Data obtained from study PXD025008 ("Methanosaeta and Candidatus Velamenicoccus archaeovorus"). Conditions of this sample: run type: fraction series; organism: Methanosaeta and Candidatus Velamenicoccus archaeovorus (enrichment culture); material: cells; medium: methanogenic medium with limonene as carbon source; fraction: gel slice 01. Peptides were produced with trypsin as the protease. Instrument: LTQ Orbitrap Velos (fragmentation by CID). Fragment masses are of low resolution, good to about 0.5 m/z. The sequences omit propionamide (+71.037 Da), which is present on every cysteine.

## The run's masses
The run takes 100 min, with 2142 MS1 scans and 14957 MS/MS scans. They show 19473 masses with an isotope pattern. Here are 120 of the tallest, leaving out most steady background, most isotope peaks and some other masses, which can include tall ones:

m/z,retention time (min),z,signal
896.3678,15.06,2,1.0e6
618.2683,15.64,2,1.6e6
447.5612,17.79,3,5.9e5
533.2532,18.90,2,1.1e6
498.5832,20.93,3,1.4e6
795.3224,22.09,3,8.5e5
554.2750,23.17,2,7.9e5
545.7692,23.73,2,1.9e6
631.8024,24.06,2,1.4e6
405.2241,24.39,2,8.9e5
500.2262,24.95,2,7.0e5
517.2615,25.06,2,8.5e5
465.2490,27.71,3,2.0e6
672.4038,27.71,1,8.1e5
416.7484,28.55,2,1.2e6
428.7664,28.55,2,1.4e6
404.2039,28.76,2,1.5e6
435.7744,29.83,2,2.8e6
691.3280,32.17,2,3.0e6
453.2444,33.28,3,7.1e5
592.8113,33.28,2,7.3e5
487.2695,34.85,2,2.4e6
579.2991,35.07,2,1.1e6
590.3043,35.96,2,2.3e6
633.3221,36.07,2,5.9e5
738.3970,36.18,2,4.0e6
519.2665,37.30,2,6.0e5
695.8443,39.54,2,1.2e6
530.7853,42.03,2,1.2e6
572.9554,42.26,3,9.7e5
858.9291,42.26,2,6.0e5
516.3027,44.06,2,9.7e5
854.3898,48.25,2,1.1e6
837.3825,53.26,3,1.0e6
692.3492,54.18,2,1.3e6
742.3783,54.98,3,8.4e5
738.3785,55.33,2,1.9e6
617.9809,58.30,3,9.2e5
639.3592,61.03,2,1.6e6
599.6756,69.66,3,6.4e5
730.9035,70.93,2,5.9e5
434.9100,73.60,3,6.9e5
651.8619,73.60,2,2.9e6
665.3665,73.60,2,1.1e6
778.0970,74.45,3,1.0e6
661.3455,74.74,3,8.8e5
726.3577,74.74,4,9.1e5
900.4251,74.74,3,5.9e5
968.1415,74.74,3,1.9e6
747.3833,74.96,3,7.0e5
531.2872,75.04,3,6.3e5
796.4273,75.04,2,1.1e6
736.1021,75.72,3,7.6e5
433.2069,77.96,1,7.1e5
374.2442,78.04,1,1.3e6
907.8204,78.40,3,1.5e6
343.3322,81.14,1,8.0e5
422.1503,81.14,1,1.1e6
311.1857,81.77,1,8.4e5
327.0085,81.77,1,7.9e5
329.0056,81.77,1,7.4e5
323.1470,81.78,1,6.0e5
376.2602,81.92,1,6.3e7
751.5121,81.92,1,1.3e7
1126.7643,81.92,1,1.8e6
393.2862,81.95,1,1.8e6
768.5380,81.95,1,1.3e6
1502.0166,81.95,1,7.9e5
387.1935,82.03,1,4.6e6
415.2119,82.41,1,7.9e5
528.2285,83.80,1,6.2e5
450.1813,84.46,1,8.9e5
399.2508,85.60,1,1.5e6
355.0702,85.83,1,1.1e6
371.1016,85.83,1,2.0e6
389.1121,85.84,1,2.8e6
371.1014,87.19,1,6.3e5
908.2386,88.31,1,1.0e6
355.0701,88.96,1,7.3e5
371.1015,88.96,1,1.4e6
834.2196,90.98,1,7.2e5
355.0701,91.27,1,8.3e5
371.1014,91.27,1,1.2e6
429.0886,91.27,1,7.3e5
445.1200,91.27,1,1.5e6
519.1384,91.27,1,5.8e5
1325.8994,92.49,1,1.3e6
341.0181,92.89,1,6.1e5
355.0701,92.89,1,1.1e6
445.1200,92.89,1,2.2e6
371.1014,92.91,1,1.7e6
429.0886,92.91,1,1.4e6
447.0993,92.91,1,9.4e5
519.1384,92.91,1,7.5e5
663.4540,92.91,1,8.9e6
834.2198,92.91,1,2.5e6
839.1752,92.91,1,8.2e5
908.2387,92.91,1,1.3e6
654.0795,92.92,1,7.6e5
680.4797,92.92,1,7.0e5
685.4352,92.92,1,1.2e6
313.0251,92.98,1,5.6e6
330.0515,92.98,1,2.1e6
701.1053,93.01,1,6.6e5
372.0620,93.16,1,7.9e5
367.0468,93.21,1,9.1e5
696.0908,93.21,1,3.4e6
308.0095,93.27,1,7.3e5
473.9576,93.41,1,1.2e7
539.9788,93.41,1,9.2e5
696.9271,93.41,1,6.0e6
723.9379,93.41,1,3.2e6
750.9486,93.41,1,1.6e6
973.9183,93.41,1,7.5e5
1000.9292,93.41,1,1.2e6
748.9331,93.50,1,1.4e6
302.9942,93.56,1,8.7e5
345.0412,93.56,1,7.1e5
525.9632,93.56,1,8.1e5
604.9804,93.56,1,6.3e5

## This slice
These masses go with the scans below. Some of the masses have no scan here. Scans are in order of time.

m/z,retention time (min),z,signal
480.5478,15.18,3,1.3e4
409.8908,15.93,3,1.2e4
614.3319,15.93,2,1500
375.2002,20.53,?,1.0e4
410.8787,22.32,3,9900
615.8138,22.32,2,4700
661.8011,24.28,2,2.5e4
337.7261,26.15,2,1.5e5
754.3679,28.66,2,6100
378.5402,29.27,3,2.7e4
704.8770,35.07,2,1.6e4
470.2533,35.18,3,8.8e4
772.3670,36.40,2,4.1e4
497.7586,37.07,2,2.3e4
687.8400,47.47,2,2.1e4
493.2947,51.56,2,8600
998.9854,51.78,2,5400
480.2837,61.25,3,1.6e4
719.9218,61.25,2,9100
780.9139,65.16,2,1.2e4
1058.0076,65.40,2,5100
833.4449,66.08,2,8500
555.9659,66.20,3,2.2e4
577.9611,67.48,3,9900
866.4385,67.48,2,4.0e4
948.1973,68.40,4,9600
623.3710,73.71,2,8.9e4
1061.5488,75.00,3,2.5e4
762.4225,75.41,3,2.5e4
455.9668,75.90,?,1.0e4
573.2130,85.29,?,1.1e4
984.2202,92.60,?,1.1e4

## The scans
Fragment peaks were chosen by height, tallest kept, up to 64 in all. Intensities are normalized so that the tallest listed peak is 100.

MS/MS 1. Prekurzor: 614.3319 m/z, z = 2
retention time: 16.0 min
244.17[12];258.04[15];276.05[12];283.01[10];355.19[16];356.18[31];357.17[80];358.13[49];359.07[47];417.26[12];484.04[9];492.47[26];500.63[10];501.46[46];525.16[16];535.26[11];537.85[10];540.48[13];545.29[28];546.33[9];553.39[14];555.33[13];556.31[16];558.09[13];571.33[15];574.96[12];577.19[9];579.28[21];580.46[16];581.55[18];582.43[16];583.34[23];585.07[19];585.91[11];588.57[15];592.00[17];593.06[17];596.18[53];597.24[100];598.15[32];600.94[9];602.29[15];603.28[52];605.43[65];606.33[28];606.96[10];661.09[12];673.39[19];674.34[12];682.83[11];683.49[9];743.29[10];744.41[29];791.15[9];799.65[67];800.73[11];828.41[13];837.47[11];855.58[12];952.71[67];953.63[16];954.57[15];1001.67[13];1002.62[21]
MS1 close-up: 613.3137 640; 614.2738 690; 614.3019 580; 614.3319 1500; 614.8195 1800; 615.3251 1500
Candidate sequences:
1. LIEQAKGPDEK: 0.99
Assignments: y2 = 276.05, y5 = 545.29, y6 = 673.39, y7 = 744.41, y9 = 1001.67, y9++ = 501.46, b3 = 356.18, b5 = 555.33, b6 = 683.49, b8 = 837.47, prec-H2O++ = 605.43, y5 isotope = 546.33

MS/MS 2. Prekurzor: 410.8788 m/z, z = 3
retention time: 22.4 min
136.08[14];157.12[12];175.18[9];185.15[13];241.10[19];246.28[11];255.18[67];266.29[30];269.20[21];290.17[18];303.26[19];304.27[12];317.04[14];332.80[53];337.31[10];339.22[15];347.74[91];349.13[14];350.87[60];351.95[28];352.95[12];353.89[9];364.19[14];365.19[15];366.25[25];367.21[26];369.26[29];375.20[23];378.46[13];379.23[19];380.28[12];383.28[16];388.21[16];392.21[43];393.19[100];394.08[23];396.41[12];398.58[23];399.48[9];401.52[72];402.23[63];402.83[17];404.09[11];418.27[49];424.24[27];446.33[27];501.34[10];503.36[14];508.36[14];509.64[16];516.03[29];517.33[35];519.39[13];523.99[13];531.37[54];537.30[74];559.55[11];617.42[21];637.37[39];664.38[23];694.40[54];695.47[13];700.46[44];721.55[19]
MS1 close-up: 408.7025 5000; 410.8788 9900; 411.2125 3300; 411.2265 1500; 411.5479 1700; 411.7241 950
Candidate sequences:
1. HTQGIYLQDR: 0.99
Assignments: y1 = 175.18, y2 = 290.17, y3 = 418.27, y4 = 531.37, y5 = 694.40, y5++ = 347.74, b3 = 367.21, b4 = 424.24, b5 = 537.30, b5++ = 269.20, b6 = 700.46, b6++ = 350.87, y1-H2O = 157.12, immonium Y = 136.08, y5 isotope = 695.47

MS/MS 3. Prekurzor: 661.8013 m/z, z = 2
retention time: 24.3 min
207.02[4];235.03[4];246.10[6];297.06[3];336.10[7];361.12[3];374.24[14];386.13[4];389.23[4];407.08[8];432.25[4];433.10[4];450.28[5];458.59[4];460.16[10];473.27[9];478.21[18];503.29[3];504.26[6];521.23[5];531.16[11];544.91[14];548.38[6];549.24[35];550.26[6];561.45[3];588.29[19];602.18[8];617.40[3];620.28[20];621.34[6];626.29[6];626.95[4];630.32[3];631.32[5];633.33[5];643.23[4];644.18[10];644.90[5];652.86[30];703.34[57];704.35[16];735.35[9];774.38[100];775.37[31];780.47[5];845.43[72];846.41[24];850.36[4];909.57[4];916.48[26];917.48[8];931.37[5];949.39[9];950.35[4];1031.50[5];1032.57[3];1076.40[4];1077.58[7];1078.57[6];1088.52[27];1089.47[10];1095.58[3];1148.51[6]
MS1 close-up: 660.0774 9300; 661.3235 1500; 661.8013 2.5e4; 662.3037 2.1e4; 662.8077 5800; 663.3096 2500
Candidate sequences:
1. AYGDAAADDVQAR: 0.99
Assignments: y2 = 246.10, y3 = 374.24, y4 = 473.27, y5 = 588.29, y6 = 703.34, y7 = 774.38, y8 = 845.43, y9 = 916.48, y10 = 1031.50, y11 = 1088.52, y11++ = 544.91, y12++ = 626.29, b2 = 235.03, b4 = 407.08, b5 = 478.21, b6 = 549.24, b7 = 620.28, b8 = 735.35, b9 = 850.36, b10 = 949.39, b11 = 1077.58, b12 = 1148.51, b4-H2O = 389.23, b5-H2O = 460.16, b6-H2O = 531.16, b7-H2O = 602.18, b10-H2O = 931.37, a6 = 521.23, prec-H2O++ = 652.86, b6 isotope = 550.26, b7 isotope = 621.34, y6 isotope = 704.35, y7 isotope = 775.37, y8 isotope = 846.41, y9 isotope = 917.48, b10 isotope = 950.35, y10 isotope = 1032.57, b11 isotope = 1078.57, y11 isotope = 1089.47

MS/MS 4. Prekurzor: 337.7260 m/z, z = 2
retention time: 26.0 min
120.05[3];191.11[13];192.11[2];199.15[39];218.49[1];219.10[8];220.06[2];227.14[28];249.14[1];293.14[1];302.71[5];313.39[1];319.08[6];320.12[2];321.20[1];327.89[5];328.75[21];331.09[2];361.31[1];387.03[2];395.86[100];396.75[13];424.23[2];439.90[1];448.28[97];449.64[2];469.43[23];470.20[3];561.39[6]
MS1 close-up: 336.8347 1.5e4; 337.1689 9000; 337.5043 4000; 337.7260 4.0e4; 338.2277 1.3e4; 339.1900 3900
Candidate sequences: no peptide assigned

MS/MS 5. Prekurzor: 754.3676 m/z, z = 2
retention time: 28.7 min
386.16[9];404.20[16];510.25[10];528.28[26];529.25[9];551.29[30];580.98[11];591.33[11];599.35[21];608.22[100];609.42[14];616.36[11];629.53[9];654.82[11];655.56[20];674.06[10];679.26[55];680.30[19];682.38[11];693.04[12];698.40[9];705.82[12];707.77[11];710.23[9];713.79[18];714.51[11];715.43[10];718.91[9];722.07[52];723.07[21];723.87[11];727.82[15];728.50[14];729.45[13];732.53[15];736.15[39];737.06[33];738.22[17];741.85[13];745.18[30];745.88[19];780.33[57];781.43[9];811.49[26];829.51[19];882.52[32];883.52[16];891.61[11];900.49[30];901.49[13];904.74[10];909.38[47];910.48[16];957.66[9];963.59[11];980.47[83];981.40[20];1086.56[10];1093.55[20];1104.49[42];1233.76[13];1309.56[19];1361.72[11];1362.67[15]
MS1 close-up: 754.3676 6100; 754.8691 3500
Candidate sequences:
1. VVSEIAETAGM[Oxidation]EQK: 0.99
Assignments: y3 = 404.20, y4 = 551.29, y5 = 608.22, y6 = 679.26, y7 = 780.33, y8 = 909.38, y9 = 980.47, y10 = 1093.55, y12 = 1309.56, b5 = 528.28, b6 = 599.35, b7 = 728.50, b8 = 829.51, b9 = 900.49, b11 = 1104.49, b13 = 1361.72, y3-H2O = 386.16, b5-H2O = 510.25, b8-H2O = 811.49, b9-H2O = 882.52, b11-H2O = 1086.56, prec-H2O++ = 745.18, b5 isotope = 529.25, y6 isotope = 680.30, y7 isotope = 781.43, b9-H2O isotope = 883.52, b9 isotope = 901.49, y8 isotope = 910.48, y9 isotope = 981.40

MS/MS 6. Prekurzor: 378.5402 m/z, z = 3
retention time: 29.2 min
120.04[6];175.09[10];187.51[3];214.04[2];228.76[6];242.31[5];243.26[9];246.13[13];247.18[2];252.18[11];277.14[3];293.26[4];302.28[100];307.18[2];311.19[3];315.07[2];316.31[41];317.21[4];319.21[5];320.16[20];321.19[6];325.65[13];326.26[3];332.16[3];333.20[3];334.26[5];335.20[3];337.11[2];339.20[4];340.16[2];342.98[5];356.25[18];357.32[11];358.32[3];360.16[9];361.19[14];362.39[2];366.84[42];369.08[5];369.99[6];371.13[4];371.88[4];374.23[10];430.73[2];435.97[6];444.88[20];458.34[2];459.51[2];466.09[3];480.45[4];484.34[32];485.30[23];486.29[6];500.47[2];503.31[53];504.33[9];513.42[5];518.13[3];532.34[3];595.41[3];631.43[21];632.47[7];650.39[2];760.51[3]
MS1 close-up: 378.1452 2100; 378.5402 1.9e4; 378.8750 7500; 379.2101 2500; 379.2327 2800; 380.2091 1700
Candidate sequences:
1. VRDLFEQAR: 0.99
Assignments: y1 = 175.09, y2 = 246.13, y3 = 374.23, y4 = 503.31, y4++ = 252.18, y5 = 650.39, y5++ = 325.65, b4 = 484.34, b5 = 631.43, b5++ = 316.31, b6 = 760.51, b7++ = 444.88, y3-H2O = 356.25, immonium F = 120.04, y4 isotope = 504.33, b5 isotope = 632.47

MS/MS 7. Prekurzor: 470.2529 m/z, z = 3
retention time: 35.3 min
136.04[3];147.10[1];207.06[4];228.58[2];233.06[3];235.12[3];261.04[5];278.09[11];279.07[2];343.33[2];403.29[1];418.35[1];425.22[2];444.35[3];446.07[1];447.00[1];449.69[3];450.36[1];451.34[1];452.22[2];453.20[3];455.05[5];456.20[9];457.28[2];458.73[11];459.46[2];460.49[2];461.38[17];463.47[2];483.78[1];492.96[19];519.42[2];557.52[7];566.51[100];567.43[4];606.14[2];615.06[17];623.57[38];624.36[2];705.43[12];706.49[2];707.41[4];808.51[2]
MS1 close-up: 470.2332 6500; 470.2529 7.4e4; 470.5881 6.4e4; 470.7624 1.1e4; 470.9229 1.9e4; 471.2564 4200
Candidate sequences:
1. YNFPSDKTPIVK: 0.99
Assignments: y4 = 456.20, y6++ = 343.33, y8++ = 444.35, y9++ = 492.96, y10++ = 566.51, y11++ = 623.57, b2 = 278.09, b3 = 425.22, b2-NH3 = 261.04, y4 isotope = 457.28

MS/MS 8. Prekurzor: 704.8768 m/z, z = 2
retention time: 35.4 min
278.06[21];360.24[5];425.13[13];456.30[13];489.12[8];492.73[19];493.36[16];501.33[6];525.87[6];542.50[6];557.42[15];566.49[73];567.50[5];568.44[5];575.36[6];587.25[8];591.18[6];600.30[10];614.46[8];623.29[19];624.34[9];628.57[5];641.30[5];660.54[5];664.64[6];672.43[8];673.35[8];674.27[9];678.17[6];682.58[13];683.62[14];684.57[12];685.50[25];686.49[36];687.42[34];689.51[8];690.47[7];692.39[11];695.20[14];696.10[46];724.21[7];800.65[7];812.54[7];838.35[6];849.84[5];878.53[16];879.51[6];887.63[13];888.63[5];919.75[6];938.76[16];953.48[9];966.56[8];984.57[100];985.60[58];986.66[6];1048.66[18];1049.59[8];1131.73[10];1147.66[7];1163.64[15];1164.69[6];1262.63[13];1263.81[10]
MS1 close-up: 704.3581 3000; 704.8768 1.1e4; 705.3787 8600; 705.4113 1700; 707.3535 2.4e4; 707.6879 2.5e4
Same neutral mass as scan 7, in a different charge state and at about the same time. Recurring here: scan 7's b2, b3, y4, y9++ and y10++.
Candidate sequences:
1. YNFPSDKTPIVK: 0.99
Assignments: y4 = 456.30, y5 = 557.42, y6 = 685.50, y8 = 887.63, y9 = 984.57, y9++ = 492.73, y10 = 1131.73, y10++ = 566.49, b2 = 278.06, b3 = 425.13, b6 = 724.21, b8 = 953.48, b10 = 1163.64, b11 = 1262.63, y9-H2O = 966.56, b5-H2O = 591.18, prec-H2O++ = 696.10, y8 isotope = 888.63, y9 isotope = 985.60, b10 isotope = 1164.69, b11 isotope = 1263.81

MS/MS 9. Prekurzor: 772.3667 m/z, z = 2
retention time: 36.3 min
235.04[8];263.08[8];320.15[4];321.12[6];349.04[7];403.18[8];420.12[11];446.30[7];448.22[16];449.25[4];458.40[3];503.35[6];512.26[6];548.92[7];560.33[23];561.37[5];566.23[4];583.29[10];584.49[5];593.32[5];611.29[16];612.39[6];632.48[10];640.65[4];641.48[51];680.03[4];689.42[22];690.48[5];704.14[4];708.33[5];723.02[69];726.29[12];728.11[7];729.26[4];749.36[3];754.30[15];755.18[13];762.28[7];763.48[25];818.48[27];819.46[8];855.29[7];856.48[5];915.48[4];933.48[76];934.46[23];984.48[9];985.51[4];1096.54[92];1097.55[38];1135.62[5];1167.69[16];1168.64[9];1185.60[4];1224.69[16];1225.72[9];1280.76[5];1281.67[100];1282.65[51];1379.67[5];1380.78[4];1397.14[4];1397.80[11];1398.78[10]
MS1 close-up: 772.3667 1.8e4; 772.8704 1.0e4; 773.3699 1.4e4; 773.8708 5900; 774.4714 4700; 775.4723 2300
Candidate sequences:
1. VYGGAYDEEGGSLVK: 0.99
Assignments: y4 = 446.30, y5 = 503.35, y6 = 560.33, y7 = 689.42, y8 = 818.48, y9 = 933.48, y10 = 1096.54, y10++ = 548.92, y11 = 1167.69, y12 = 1224.69, y13 = 1281.67, y13++ = 641.48, y14++ = 723.02, b2 = 263.08, b3 = 320.15, b5 = 448.22, b6 = 611.29, b7 = 726.29, b8 = 855.29, b9 = 984.48, b12 = 1185.60, b14 = 1397.80, y9-H2O = 915.48, y13-H2O++ = 632.48, b6-H2O = 593.32, b7-H2O = 708.33, b14-H2O = 1379.67, a5 = 420.12, a6 = 583.29, prec-H2O++ = 763.48, b5 isotope = 449.25, y6 isotope = 561.37, b6 isotope = 612.39, y7 isotope = 690.48, y8 isotope = 819.46, y9 isotope = 934.46, b9 isotope = 985.51, y10 isotope = 1097.55, y11 isotope = 1168.64, y12 isotope = 1225.72, y13 isotope = 1282.65, b14-H2O isotope = 1380.78, b14 isotope = 1398.78

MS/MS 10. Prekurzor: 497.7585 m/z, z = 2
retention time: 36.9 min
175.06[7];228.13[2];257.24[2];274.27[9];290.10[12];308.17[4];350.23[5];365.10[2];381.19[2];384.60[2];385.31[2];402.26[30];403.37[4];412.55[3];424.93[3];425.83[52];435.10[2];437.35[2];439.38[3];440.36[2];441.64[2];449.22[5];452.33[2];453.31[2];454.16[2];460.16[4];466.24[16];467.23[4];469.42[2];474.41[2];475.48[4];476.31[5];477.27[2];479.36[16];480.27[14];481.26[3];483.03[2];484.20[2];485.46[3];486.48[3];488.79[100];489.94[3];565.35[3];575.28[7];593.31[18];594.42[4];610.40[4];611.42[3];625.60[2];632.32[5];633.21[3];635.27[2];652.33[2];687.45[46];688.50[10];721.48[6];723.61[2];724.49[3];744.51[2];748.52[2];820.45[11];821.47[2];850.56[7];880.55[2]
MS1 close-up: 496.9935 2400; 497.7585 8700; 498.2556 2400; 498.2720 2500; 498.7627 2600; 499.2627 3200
Candidate sequences:
1. GSYWVQVR: 0.99
Assignments: y2 = 274.27, y3 = 402.26, y5 = 687.45, y6 = 850.56, y6++ = 425.83, b3 = 308.17, b5 = 593.31, b6 = 721.48, b7 = 820.45, y2-NH3 = 257.24, y3-NH3 = 385.31, b3-H2O = 290.10, b4-H2O = 476.31, b5-H2O = 575.28, a4 = 466.24, a5 = 565.35, prec-H2O++ = 488.79, y3 isotope = 403.37, b5 isotope = 594.42, y5 isotope = 688.50, b7 isotope = 821.47

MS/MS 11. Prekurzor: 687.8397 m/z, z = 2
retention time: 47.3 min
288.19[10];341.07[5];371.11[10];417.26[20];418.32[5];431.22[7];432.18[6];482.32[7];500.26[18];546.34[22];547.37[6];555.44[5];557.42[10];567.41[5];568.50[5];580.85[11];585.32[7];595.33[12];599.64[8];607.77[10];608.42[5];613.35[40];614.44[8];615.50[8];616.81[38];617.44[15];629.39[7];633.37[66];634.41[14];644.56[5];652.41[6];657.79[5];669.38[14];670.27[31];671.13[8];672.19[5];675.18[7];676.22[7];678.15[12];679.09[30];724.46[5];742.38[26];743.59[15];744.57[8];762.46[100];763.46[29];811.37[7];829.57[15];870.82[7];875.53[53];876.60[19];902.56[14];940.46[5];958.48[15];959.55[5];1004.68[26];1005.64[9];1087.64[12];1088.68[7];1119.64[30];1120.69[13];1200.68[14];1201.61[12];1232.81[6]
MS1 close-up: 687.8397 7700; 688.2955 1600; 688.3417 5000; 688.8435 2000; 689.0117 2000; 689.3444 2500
Candidate sequences:
1. AALDEIESEEIR: 0.99
Assignments: y2 = 288.19, y3 = 417.26, y4 = 546.34, y5 = 633.37, y6 = 762.46, y7 = 875.53, y8 = 1004.68, y9 = 1119.64, y10++ = 616.81, y11++ = 652.41, b4 = 371.11, b5 = 500.26, b6 = 613.35, b7 = 742.38, b8 = 829.57, b9 = 958.48, b10 = 1087.64, b11 = 1200.68, b5-H2O = 482.32, b6-H2O = 595.33, b7-H2O = 724.46, b8-H2O = 811.37, b9-H2O = 940.46, a6 = 585.32, prec-H2O++ = 679.09, y3 isotope = 418.32, y4 isotope = 547.37, b6 isotope = 614.44, y5 isotope = 634.41, y6 isotope = 763.46, y7 isotope = 876.60, b9 isotope = 959.55, y8 isotope = 1005.64, b10 isotope = 1088.68, y9 isotope = 1120.69, b11 isotope = 1201.61

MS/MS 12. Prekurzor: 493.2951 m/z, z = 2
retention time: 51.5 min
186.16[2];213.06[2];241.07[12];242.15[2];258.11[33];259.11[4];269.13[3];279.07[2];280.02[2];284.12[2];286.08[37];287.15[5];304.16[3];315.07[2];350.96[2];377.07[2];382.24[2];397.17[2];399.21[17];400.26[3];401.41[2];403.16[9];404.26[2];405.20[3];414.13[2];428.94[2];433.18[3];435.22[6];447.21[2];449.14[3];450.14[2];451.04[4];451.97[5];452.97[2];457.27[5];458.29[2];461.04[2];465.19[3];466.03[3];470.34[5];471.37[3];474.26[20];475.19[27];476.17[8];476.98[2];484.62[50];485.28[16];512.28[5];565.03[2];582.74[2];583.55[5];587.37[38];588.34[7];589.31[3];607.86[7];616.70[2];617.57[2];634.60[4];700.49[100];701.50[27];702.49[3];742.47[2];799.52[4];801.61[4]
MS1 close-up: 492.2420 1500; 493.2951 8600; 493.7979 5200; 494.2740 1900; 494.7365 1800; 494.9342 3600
Candidate sequences:
1. WVIIAVER: 0.99
Assignments: y2 = 304.16, y3 = 403.16, y4 = 474.26, y5 = 587.37, y6 = 700.49, y7 = 799.52, b2 = 286.08, b3 = 399.21, b4 = 512.28, y4-NH3 = 457.27, a2 = 258.11, prec-H2O++ = 484.62, y3 isotope = 404.26, y4-NH3 isotope = 458.29, y5 isotope = 588.34, y6 isotope = 701.50

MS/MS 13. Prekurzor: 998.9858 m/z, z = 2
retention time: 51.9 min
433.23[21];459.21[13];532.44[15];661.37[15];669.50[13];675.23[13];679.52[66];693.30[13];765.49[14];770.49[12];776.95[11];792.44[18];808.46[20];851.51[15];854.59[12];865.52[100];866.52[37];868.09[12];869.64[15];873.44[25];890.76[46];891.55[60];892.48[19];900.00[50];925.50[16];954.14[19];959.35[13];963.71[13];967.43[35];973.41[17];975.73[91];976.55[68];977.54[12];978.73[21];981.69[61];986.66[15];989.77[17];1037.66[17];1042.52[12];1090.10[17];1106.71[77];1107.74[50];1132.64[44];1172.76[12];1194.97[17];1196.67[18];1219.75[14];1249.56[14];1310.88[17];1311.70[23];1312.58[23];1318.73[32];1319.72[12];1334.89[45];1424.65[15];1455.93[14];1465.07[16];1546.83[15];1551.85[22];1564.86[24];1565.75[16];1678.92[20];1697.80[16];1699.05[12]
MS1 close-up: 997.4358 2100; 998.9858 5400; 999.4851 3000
Candidate sequences:
1. VVTM[Oxidation]SEDILQGEFVNGSR: 0.99
Assignments: y4 = 433.23, y5 = 532.44, y6 = 679.52, y7 = 808.46, y8 = 865.52, y10 = 1106.71, y11 = 1219.75, y12 = 1334.89, y15 = 1697.80, y16++ = 900.00, b8 = 891.55, b10 = 1132.64, b12 = 1318.73, b14 = 1564.86, b15 = 1678.92, y6-H2O = 661.37, b8-H2O = 873.44, b9-H2O = 986.66, b14-H2O = 1546.83, y8 isotope = 866.52, b8 isotope = 892.48, y10 isotope = 1107.74, b12 isotope = 1319.72, b14 isotope = 1565.75

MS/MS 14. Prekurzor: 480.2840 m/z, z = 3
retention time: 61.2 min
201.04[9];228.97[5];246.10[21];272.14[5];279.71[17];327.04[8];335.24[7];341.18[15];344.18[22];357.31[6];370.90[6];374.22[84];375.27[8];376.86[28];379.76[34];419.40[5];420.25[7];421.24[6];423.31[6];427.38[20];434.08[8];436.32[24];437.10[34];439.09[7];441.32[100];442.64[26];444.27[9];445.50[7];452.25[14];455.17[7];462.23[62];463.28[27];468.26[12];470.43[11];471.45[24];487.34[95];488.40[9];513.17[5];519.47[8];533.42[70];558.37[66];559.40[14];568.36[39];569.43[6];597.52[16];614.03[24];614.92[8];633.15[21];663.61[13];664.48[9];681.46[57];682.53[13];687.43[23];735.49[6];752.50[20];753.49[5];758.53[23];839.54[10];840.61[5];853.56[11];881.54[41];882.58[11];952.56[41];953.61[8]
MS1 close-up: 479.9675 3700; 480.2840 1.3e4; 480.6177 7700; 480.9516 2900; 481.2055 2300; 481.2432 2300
Candidate sequences:
1. LVNQLLAEAIQAR: 0.99
Assignments: y2 = 246.10, y3 = 374.22, y4 = 487.34, y5 = 558.37, y5++ = 279.71, y6 = 687.43, y6++ = 344.18, y7 = 758.53, y7++ = 379.76, y8++ = 436.32, y11++ = 614.03, y12++ = 663.61, b4 = 455.17, b5 = 568.36, b6 = 681.46, b6++ = 341.18, b7 = 752.50, b7++ = 376.86, b8 = 881.54, b8++ = 441.32, b9 = 952.56, b10++ = 533.42, b11++ = 597.52, b12++ = 633.15, y3-NH3 = 357.31, y6-H2O++ = 335.24, y7-H2O++ = 370.90, b7-NH3 = 735.49, y8-H2O++ or a4 = 427.38, y8-H2O or a8 = 853.56, y3 isotope = 375.27, y4 isotope = 488.40, y5 isotope = 559.40, b5 isotope = 569.43, b6 isotope = 682.53, b7 isotope = 753.49, b8 isotope = 882.58, b9 isotope = 953.61

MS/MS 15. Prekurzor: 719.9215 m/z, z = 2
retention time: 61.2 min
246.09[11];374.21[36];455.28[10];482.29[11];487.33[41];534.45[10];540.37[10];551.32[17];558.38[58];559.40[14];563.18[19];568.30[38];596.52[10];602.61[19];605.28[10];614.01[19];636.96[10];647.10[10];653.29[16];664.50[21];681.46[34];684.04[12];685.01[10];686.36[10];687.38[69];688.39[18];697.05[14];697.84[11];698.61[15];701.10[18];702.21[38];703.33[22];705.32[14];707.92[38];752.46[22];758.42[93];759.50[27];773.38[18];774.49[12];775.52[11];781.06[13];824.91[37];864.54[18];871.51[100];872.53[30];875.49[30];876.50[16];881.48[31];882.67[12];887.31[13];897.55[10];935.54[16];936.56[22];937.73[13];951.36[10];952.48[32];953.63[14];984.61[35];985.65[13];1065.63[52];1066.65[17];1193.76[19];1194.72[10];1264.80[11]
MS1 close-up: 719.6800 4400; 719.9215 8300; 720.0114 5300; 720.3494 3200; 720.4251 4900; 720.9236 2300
Same neutral mass as scan 14, in a different charge state and at about the same time. Shared peaks include scan 14's b9, y2, y3, y4, y5, y6, y7 and y11++.
Candidate sequences:
1. LVNQLLAEAIQAR: 0.99
Assignments: y2 = 246.09, y3 = 374.21, y4 = 487.33, y5 = 558.38, y6 = 687.38, y7 = 758.42, y8 = 871.51, y9 = 984.61, y11++ = 614.01, b4 = 455.28, b5 = 568.30, b6 = 681.46, b7 = 752.46, b8 = 881.48, b9 = 952.48, b10 = 1065.63, b11 = 1193.76, b12 = 1264.80, b5-NH3 = 551.32, b6-NH3 = 664.50, b8-NH3 = 864.54, b9-NH3 = 935.54, a5 or y5-H2O = 540.37, y5 isotope = 559.40, y6 isotope = 688.39, y7 isotope = 759.50, y8 isotope = 872.53, b8 isotope = 882.67, b9 isotope = 953.63, y9 isotope = 985.65, b10 isotope = 1066.65, b11 isotope = 1194.72

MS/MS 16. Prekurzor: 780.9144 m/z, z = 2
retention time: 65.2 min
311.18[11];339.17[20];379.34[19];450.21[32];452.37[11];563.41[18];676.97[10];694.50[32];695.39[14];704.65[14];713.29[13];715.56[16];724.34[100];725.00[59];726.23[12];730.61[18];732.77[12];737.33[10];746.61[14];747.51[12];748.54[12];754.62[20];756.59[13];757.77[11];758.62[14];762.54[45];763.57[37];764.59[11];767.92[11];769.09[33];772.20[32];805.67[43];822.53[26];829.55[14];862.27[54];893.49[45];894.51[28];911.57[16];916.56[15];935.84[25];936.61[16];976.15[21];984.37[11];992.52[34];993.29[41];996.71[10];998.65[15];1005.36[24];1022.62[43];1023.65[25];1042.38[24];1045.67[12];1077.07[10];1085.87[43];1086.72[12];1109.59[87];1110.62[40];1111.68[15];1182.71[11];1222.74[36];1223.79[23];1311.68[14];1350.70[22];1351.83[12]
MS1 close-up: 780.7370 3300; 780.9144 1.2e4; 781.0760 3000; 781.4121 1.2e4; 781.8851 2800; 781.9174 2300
Candidate sequences:
1. LPGALSEAQMLAFGR: 0.99
Assignments: y3 = 379.34, y4 = 450.21, y5 = 563.41, y6 = 694.50, y7 = 822.53, y8 = 893.49, y9 = 1022.62, y10 = 1109.59, y11 = 1222.74, y13 = 1350.70, y14++ = 724.34, b4 = 339.17, b5 = 452.37, b10 = 998.65, b12 = 1182.71, b13-H2O = 1311.68, prec-H2O++ = 772.20, y6 isotope = 695.39, y8 isotope = 894.51, y9 isotope = 1023.65, y10 isotope = 1110.62, y11 isotope = 1223.79, y13 isotope = 1351.83

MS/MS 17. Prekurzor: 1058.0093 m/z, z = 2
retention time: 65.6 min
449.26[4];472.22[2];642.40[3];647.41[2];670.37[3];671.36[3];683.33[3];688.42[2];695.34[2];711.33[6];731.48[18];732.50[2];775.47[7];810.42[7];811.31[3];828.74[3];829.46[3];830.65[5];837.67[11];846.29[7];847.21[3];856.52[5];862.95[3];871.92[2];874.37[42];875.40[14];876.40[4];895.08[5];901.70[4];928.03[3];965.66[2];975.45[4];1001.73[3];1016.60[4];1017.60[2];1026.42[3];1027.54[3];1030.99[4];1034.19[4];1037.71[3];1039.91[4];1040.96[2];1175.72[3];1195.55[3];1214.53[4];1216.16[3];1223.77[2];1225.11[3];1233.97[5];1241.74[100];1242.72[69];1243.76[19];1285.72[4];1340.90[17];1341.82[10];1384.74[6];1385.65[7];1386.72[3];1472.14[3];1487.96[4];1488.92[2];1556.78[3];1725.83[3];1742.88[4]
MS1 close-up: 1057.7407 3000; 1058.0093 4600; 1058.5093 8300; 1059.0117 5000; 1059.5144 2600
Candidate sequences:
1. YYDWM[Oxidation]VPQDAVGDSVLIK: 0.99
Assignments: y7 = 731.48, y8 = 830.65, y9 = 901.70, y10 = 1016.60, y12 = 1241.74, y13 = 1340.90, y14 = 1487.96, y15++ = 837.67, y16++ = 895.08, b5 = 775.47, b6 = 874.37, b9 = 1214.53, b10 = 1285.72, b11 = 1384.74, b13 = 1556.78, b15 = 1742.88, y12-H2O = 1223.77, b6-H2O = 856.52, b15-NH3 = 1725.83, y7 isotope = 732.50, b6 isotope = 875.40, y10 isotope = 1017.60, y12 isotope = 1242.72, y13 isotope = 1341.82, y14 isotope = 1488.92

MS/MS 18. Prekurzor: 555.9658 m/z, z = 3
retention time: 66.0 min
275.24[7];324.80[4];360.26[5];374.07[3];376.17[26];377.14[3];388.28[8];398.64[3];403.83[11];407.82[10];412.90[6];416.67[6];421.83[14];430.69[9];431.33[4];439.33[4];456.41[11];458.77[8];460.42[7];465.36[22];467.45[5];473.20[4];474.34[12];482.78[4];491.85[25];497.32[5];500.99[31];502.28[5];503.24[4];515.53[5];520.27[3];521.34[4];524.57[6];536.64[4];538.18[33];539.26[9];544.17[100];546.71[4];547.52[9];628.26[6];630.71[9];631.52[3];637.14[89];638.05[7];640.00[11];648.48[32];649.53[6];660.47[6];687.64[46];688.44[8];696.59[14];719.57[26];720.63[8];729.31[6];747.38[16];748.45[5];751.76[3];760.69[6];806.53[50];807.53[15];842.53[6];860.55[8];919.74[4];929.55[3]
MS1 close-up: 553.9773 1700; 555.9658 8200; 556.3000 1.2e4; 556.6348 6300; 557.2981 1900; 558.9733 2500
Candidate sequences:
1. EYTPQQISAFILQK: 0.99
Assignments: y2 = 275.24, y3 = 388.28, y5 = 648.48, y6 = 719.57, y7 = 806.53, y7++ = 403.83, y8 = 919.74, y8++ = 460.42, y11++ = 637.14, y12++ = 687.64, b6 = 747.38, b7 = 860.55, b7++ = 430.69, b8++ = 474.34, b11++ = 640.00, b12++ = 696.59, b3-H2O = 376.17, b4-H2O = 473.20, b7-H2O++ = 421.83, b8-H2O++ = 465.36, b9-H2O++ = 500.99, b3-H2O isotope = 377.14, y5 isotope = 649.53, y6 isotope = 720.63, b6 isotope = 748.45, y7 isotope = 807.53

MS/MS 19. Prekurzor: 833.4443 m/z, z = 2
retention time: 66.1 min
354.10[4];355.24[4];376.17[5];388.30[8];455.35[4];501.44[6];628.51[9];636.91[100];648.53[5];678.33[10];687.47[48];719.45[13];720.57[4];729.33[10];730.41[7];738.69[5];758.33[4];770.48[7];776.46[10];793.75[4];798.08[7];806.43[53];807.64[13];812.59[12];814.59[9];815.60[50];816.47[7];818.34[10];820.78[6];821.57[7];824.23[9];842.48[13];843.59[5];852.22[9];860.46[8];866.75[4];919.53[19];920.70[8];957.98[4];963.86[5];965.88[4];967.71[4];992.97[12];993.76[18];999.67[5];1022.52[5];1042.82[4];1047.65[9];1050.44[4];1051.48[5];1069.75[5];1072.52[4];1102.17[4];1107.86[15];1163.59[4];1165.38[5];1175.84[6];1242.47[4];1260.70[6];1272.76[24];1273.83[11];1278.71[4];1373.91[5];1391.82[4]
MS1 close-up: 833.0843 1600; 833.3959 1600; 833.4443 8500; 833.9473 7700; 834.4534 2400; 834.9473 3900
The same neutral mass as scan 18, in a different charge state and at about the same time. Shared peaks include that scan's b7, y3, y5, y6, y7, y8, y11++ and y12++.
Candidate sequences:
1. EYTPQQISAFILQK: 0.99
Assignments: y3 = 388.30, y4 = 501.44, y5 = 648.53, y6 = 719.45, y7 = 806.43, y8 = 919.53, y9 = 1047.65, y10 = 1175.84, y11 = 1272.76, y11++ = 636.91, y12++ = 687.47, b7 = 860.46, b11 = 1278.71, b12 = 1391.82, b3-H2O = 376.17, b6-H2O = 729.33, b7-H2O = 842.48, b11-H2O = 1260.70, prec-H2O++ = 824.23, y6 isotope = 720.57, b7-H2O isotope = 843.59, y8 isotope = 920.70, y11 isotope = 1273.83

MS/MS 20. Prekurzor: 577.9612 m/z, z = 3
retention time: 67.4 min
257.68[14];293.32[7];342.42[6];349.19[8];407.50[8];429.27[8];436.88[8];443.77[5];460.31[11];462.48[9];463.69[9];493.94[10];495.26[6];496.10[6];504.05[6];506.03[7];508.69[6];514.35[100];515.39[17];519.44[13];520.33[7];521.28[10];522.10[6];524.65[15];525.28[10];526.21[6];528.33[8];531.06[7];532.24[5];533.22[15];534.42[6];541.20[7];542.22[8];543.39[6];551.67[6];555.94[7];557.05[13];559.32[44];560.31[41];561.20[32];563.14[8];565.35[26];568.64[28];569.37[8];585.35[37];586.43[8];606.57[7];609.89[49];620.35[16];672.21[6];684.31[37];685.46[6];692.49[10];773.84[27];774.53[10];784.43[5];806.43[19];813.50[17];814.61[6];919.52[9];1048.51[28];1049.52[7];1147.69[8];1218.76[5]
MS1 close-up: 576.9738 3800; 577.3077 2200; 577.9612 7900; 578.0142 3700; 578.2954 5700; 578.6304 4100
Candidate sequences:
1. GQYGDVWLEVAPLER: 0.99
Assignments: y4 = 514.35, y4++ = 257.68, y5 = 585.35, y5++ = 293.32, y6 = 684.31, y7 = 813.50, y7++ = 407.50, y9++ = 557.05, y10++ = 606.57, y12++ = 692.49, y13++ = 773.84, b3 = 349.19, b5 = 521.28, b6 = 620.35, b7 = 806.43, b8 = 919.52, b8++ = 460.31, b9 = 1048.51, b9++ = 524.65, b10 = 1147.69, b11 = 1218.76, b11++ = 609.89, b10-H2O++ = 565.35, y4 isotope = 515.39, y5 isotope = 586.43, y6 isotope = 685.46, y7 isotope = 814.61, b9 isotope = 1049.52

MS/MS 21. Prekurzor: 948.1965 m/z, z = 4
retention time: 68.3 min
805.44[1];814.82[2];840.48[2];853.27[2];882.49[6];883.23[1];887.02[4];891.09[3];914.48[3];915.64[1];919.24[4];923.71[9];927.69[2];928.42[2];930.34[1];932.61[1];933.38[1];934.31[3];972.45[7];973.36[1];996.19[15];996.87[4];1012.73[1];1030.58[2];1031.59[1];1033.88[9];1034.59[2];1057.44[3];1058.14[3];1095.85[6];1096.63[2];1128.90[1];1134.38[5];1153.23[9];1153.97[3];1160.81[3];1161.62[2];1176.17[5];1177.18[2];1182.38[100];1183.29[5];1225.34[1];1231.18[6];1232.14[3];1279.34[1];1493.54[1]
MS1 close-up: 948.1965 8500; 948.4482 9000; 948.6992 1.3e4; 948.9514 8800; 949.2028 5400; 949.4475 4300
Candidate sequences:
1. VFSGDDALADEIDDQYKIDINKM[Oxidation]FPEDQAETLK: 0.99
Assignments: y9 = 1030.58, y26+++ = 1033.88, y30+++ = 1153.23, y25+++ or b26+++ = 996.19, y9 isotope = 1031.59

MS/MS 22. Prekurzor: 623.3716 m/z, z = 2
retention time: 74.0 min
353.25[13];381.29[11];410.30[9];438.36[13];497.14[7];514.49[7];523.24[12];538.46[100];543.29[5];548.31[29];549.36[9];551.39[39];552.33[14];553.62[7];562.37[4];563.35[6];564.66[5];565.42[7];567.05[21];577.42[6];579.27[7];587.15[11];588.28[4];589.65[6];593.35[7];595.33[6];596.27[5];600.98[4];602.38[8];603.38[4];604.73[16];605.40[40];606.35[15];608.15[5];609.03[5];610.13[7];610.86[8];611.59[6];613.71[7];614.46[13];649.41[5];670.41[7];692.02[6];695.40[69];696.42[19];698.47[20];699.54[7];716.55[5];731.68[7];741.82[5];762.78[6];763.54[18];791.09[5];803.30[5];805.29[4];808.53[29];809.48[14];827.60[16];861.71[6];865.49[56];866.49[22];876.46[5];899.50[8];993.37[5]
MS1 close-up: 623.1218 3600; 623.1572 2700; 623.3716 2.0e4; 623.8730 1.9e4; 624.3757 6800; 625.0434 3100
Candidate sequences:
1. LGPLGIFPLYR: 0.99
Assignments: y4 = 548.31, y5 = 695.40, y6 = 808.53, y7 = 865.49, y9++ = 538.46, y10++ = 567.05, b4 = 381.29, b5 = 438.36, b6 = 551.39, b7 = 698.47, a4 = 353.25, a5 = 410.30, prec-H2O++ = 614.46, y4 isotope = 549.36, b6 isotope = 552.33, y5 isotope = 696.42, b7 isotope = 699.54, y6 isotope = 809.48, y7 isotope = 866.49

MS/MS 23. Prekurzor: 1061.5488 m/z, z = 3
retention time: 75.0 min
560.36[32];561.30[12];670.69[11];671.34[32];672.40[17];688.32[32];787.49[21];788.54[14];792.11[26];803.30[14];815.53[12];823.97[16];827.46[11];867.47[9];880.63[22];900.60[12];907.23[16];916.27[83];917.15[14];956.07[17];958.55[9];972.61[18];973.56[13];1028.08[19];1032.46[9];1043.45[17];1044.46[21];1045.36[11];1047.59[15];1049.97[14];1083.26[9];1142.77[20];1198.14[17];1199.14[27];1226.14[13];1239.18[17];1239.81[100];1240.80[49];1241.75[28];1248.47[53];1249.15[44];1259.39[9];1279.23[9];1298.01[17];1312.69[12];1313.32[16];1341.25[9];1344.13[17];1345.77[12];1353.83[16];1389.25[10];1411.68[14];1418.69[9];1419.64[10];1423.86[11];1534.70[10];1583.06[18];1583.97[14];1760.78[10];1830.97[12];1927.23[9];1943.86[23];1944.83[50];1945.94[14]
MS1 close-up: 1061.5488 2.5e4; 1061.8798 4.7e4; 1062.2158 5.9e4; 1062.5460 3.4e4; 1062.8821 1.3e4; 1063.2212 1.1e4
Candidate sequences:
1. NSCGQIESETANLDIIALPEILVQPTSQK: 0.90
Assignments: y5 = 560.36, y6 = 688.32, y7 = 787.49, y8 = 900.60, y10 = 1142.77, y11 = 1239.81, y13 = 1423.86, y19++ = 1032.46, y28++ = 1534.70, b7 = 803.30, b13 = 1418.69, b15++ = 823.97, b16++ = 880.63, b17 = 1830.97, b17++ = 916.27, b18 = 1943.86, b18++ = 972.61, b23++ = 1248.47, b26++ = 1411.68, y6-NH3 = 671.34, b17-H2O++ = 907.23, b23-H2O++ = 1239.18, y6-NH3 isotope = 672.40, y11 isotope = 1240.80, b13 isotope = 1419.64

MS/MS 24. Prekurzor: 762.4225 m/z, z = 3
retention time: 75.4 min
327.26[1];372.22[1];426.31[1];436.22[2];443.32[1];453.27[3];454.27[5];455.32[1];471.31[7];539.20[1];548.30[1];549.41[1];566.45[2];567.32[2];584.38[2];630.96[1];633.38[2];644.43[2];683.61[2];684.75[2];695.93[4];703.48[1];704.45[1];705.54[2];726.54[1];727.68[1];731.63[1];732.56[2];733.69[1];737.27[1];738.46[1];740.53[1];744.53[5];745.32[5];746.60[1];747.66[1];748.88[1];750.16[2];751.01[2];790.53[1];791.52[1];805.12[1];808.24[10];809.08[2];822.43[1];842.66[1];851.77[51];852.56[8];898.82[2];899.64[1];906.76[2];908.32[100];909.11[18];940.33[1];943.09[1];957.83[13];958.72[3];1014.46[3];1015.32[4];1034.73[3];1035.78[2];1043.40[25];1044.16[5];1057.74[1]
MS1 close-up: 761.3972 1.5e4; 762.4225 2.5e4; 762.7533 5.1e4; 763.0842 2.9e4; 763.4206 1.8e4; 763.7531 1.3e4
Candidate sequences:
1. SLGNVISPQEIIKDFGADILR: 0.99
Assignments: y14++ = 808.24, y15++ = 851.77, y16++ = 908.32, y17++ = 957.83, y18++ = 1014.46, y19++ = 1043.40, b5 = 471.31, b6 = 584.38, b5-H2O = 453.27, b6-NH3 = 567.32

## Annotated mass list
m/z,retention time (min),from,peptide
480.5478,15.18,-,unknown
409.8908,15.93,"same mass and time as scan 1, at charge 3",LIEQAKGPDEK
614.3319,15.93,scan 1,LIEQAKGPDEK
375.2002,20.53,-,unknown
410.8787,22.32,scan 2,HTQGIYLQDR
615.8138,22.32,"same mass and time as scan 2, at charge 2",HTQGIYLQDR
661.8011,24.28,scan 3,AYGDAAADDVQAR
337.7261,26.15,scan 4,unknown
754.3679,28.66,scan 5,VVSEIAETAGM[Oxidation]EQK
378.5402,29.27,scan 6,VRDLFEQAR
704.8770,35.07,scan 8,YNFPSDKTPIVK
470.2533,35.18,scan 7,YNFPSDKTPIVK
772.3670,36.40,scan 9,VYGGAYDEEGGSLVK
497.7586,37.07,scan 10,GSYWVQVR
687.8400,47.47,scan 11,AALDEIESEEIR
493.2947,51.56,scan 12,WVIIAVER
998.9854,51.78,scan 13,VVTM[Oxidation]SEDILQGEFVNGSR
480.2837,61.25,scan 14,LVNQLLAEAIQAR
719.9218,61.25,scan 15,LVNQLLAEAIQAR
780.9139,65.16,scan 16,LPGALSEAQMLAFGR
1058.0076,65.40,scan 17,YYDWM[Oxidation]VPQDAVGDSVLIK
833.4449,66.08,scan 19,EYTPQQISAFILQK
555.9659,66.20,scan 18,EYTPQQISAFILQK
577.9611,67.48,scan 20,GQYGDVWLEVAPLER
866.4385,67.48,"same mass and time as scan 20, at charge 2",GQYGDVWLEVAPLER
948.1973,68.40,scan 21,VFSGDDALADEIDDQYKIDINKM[Oxidation]FPEDQAETLK
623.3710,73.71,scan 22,LGPLGIFPLYR
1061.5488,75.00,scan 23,NSCGQIESETANLDIIALPEILVQPTSQK
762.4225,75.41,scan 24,SLGNVISPQEIIKDFGADILR
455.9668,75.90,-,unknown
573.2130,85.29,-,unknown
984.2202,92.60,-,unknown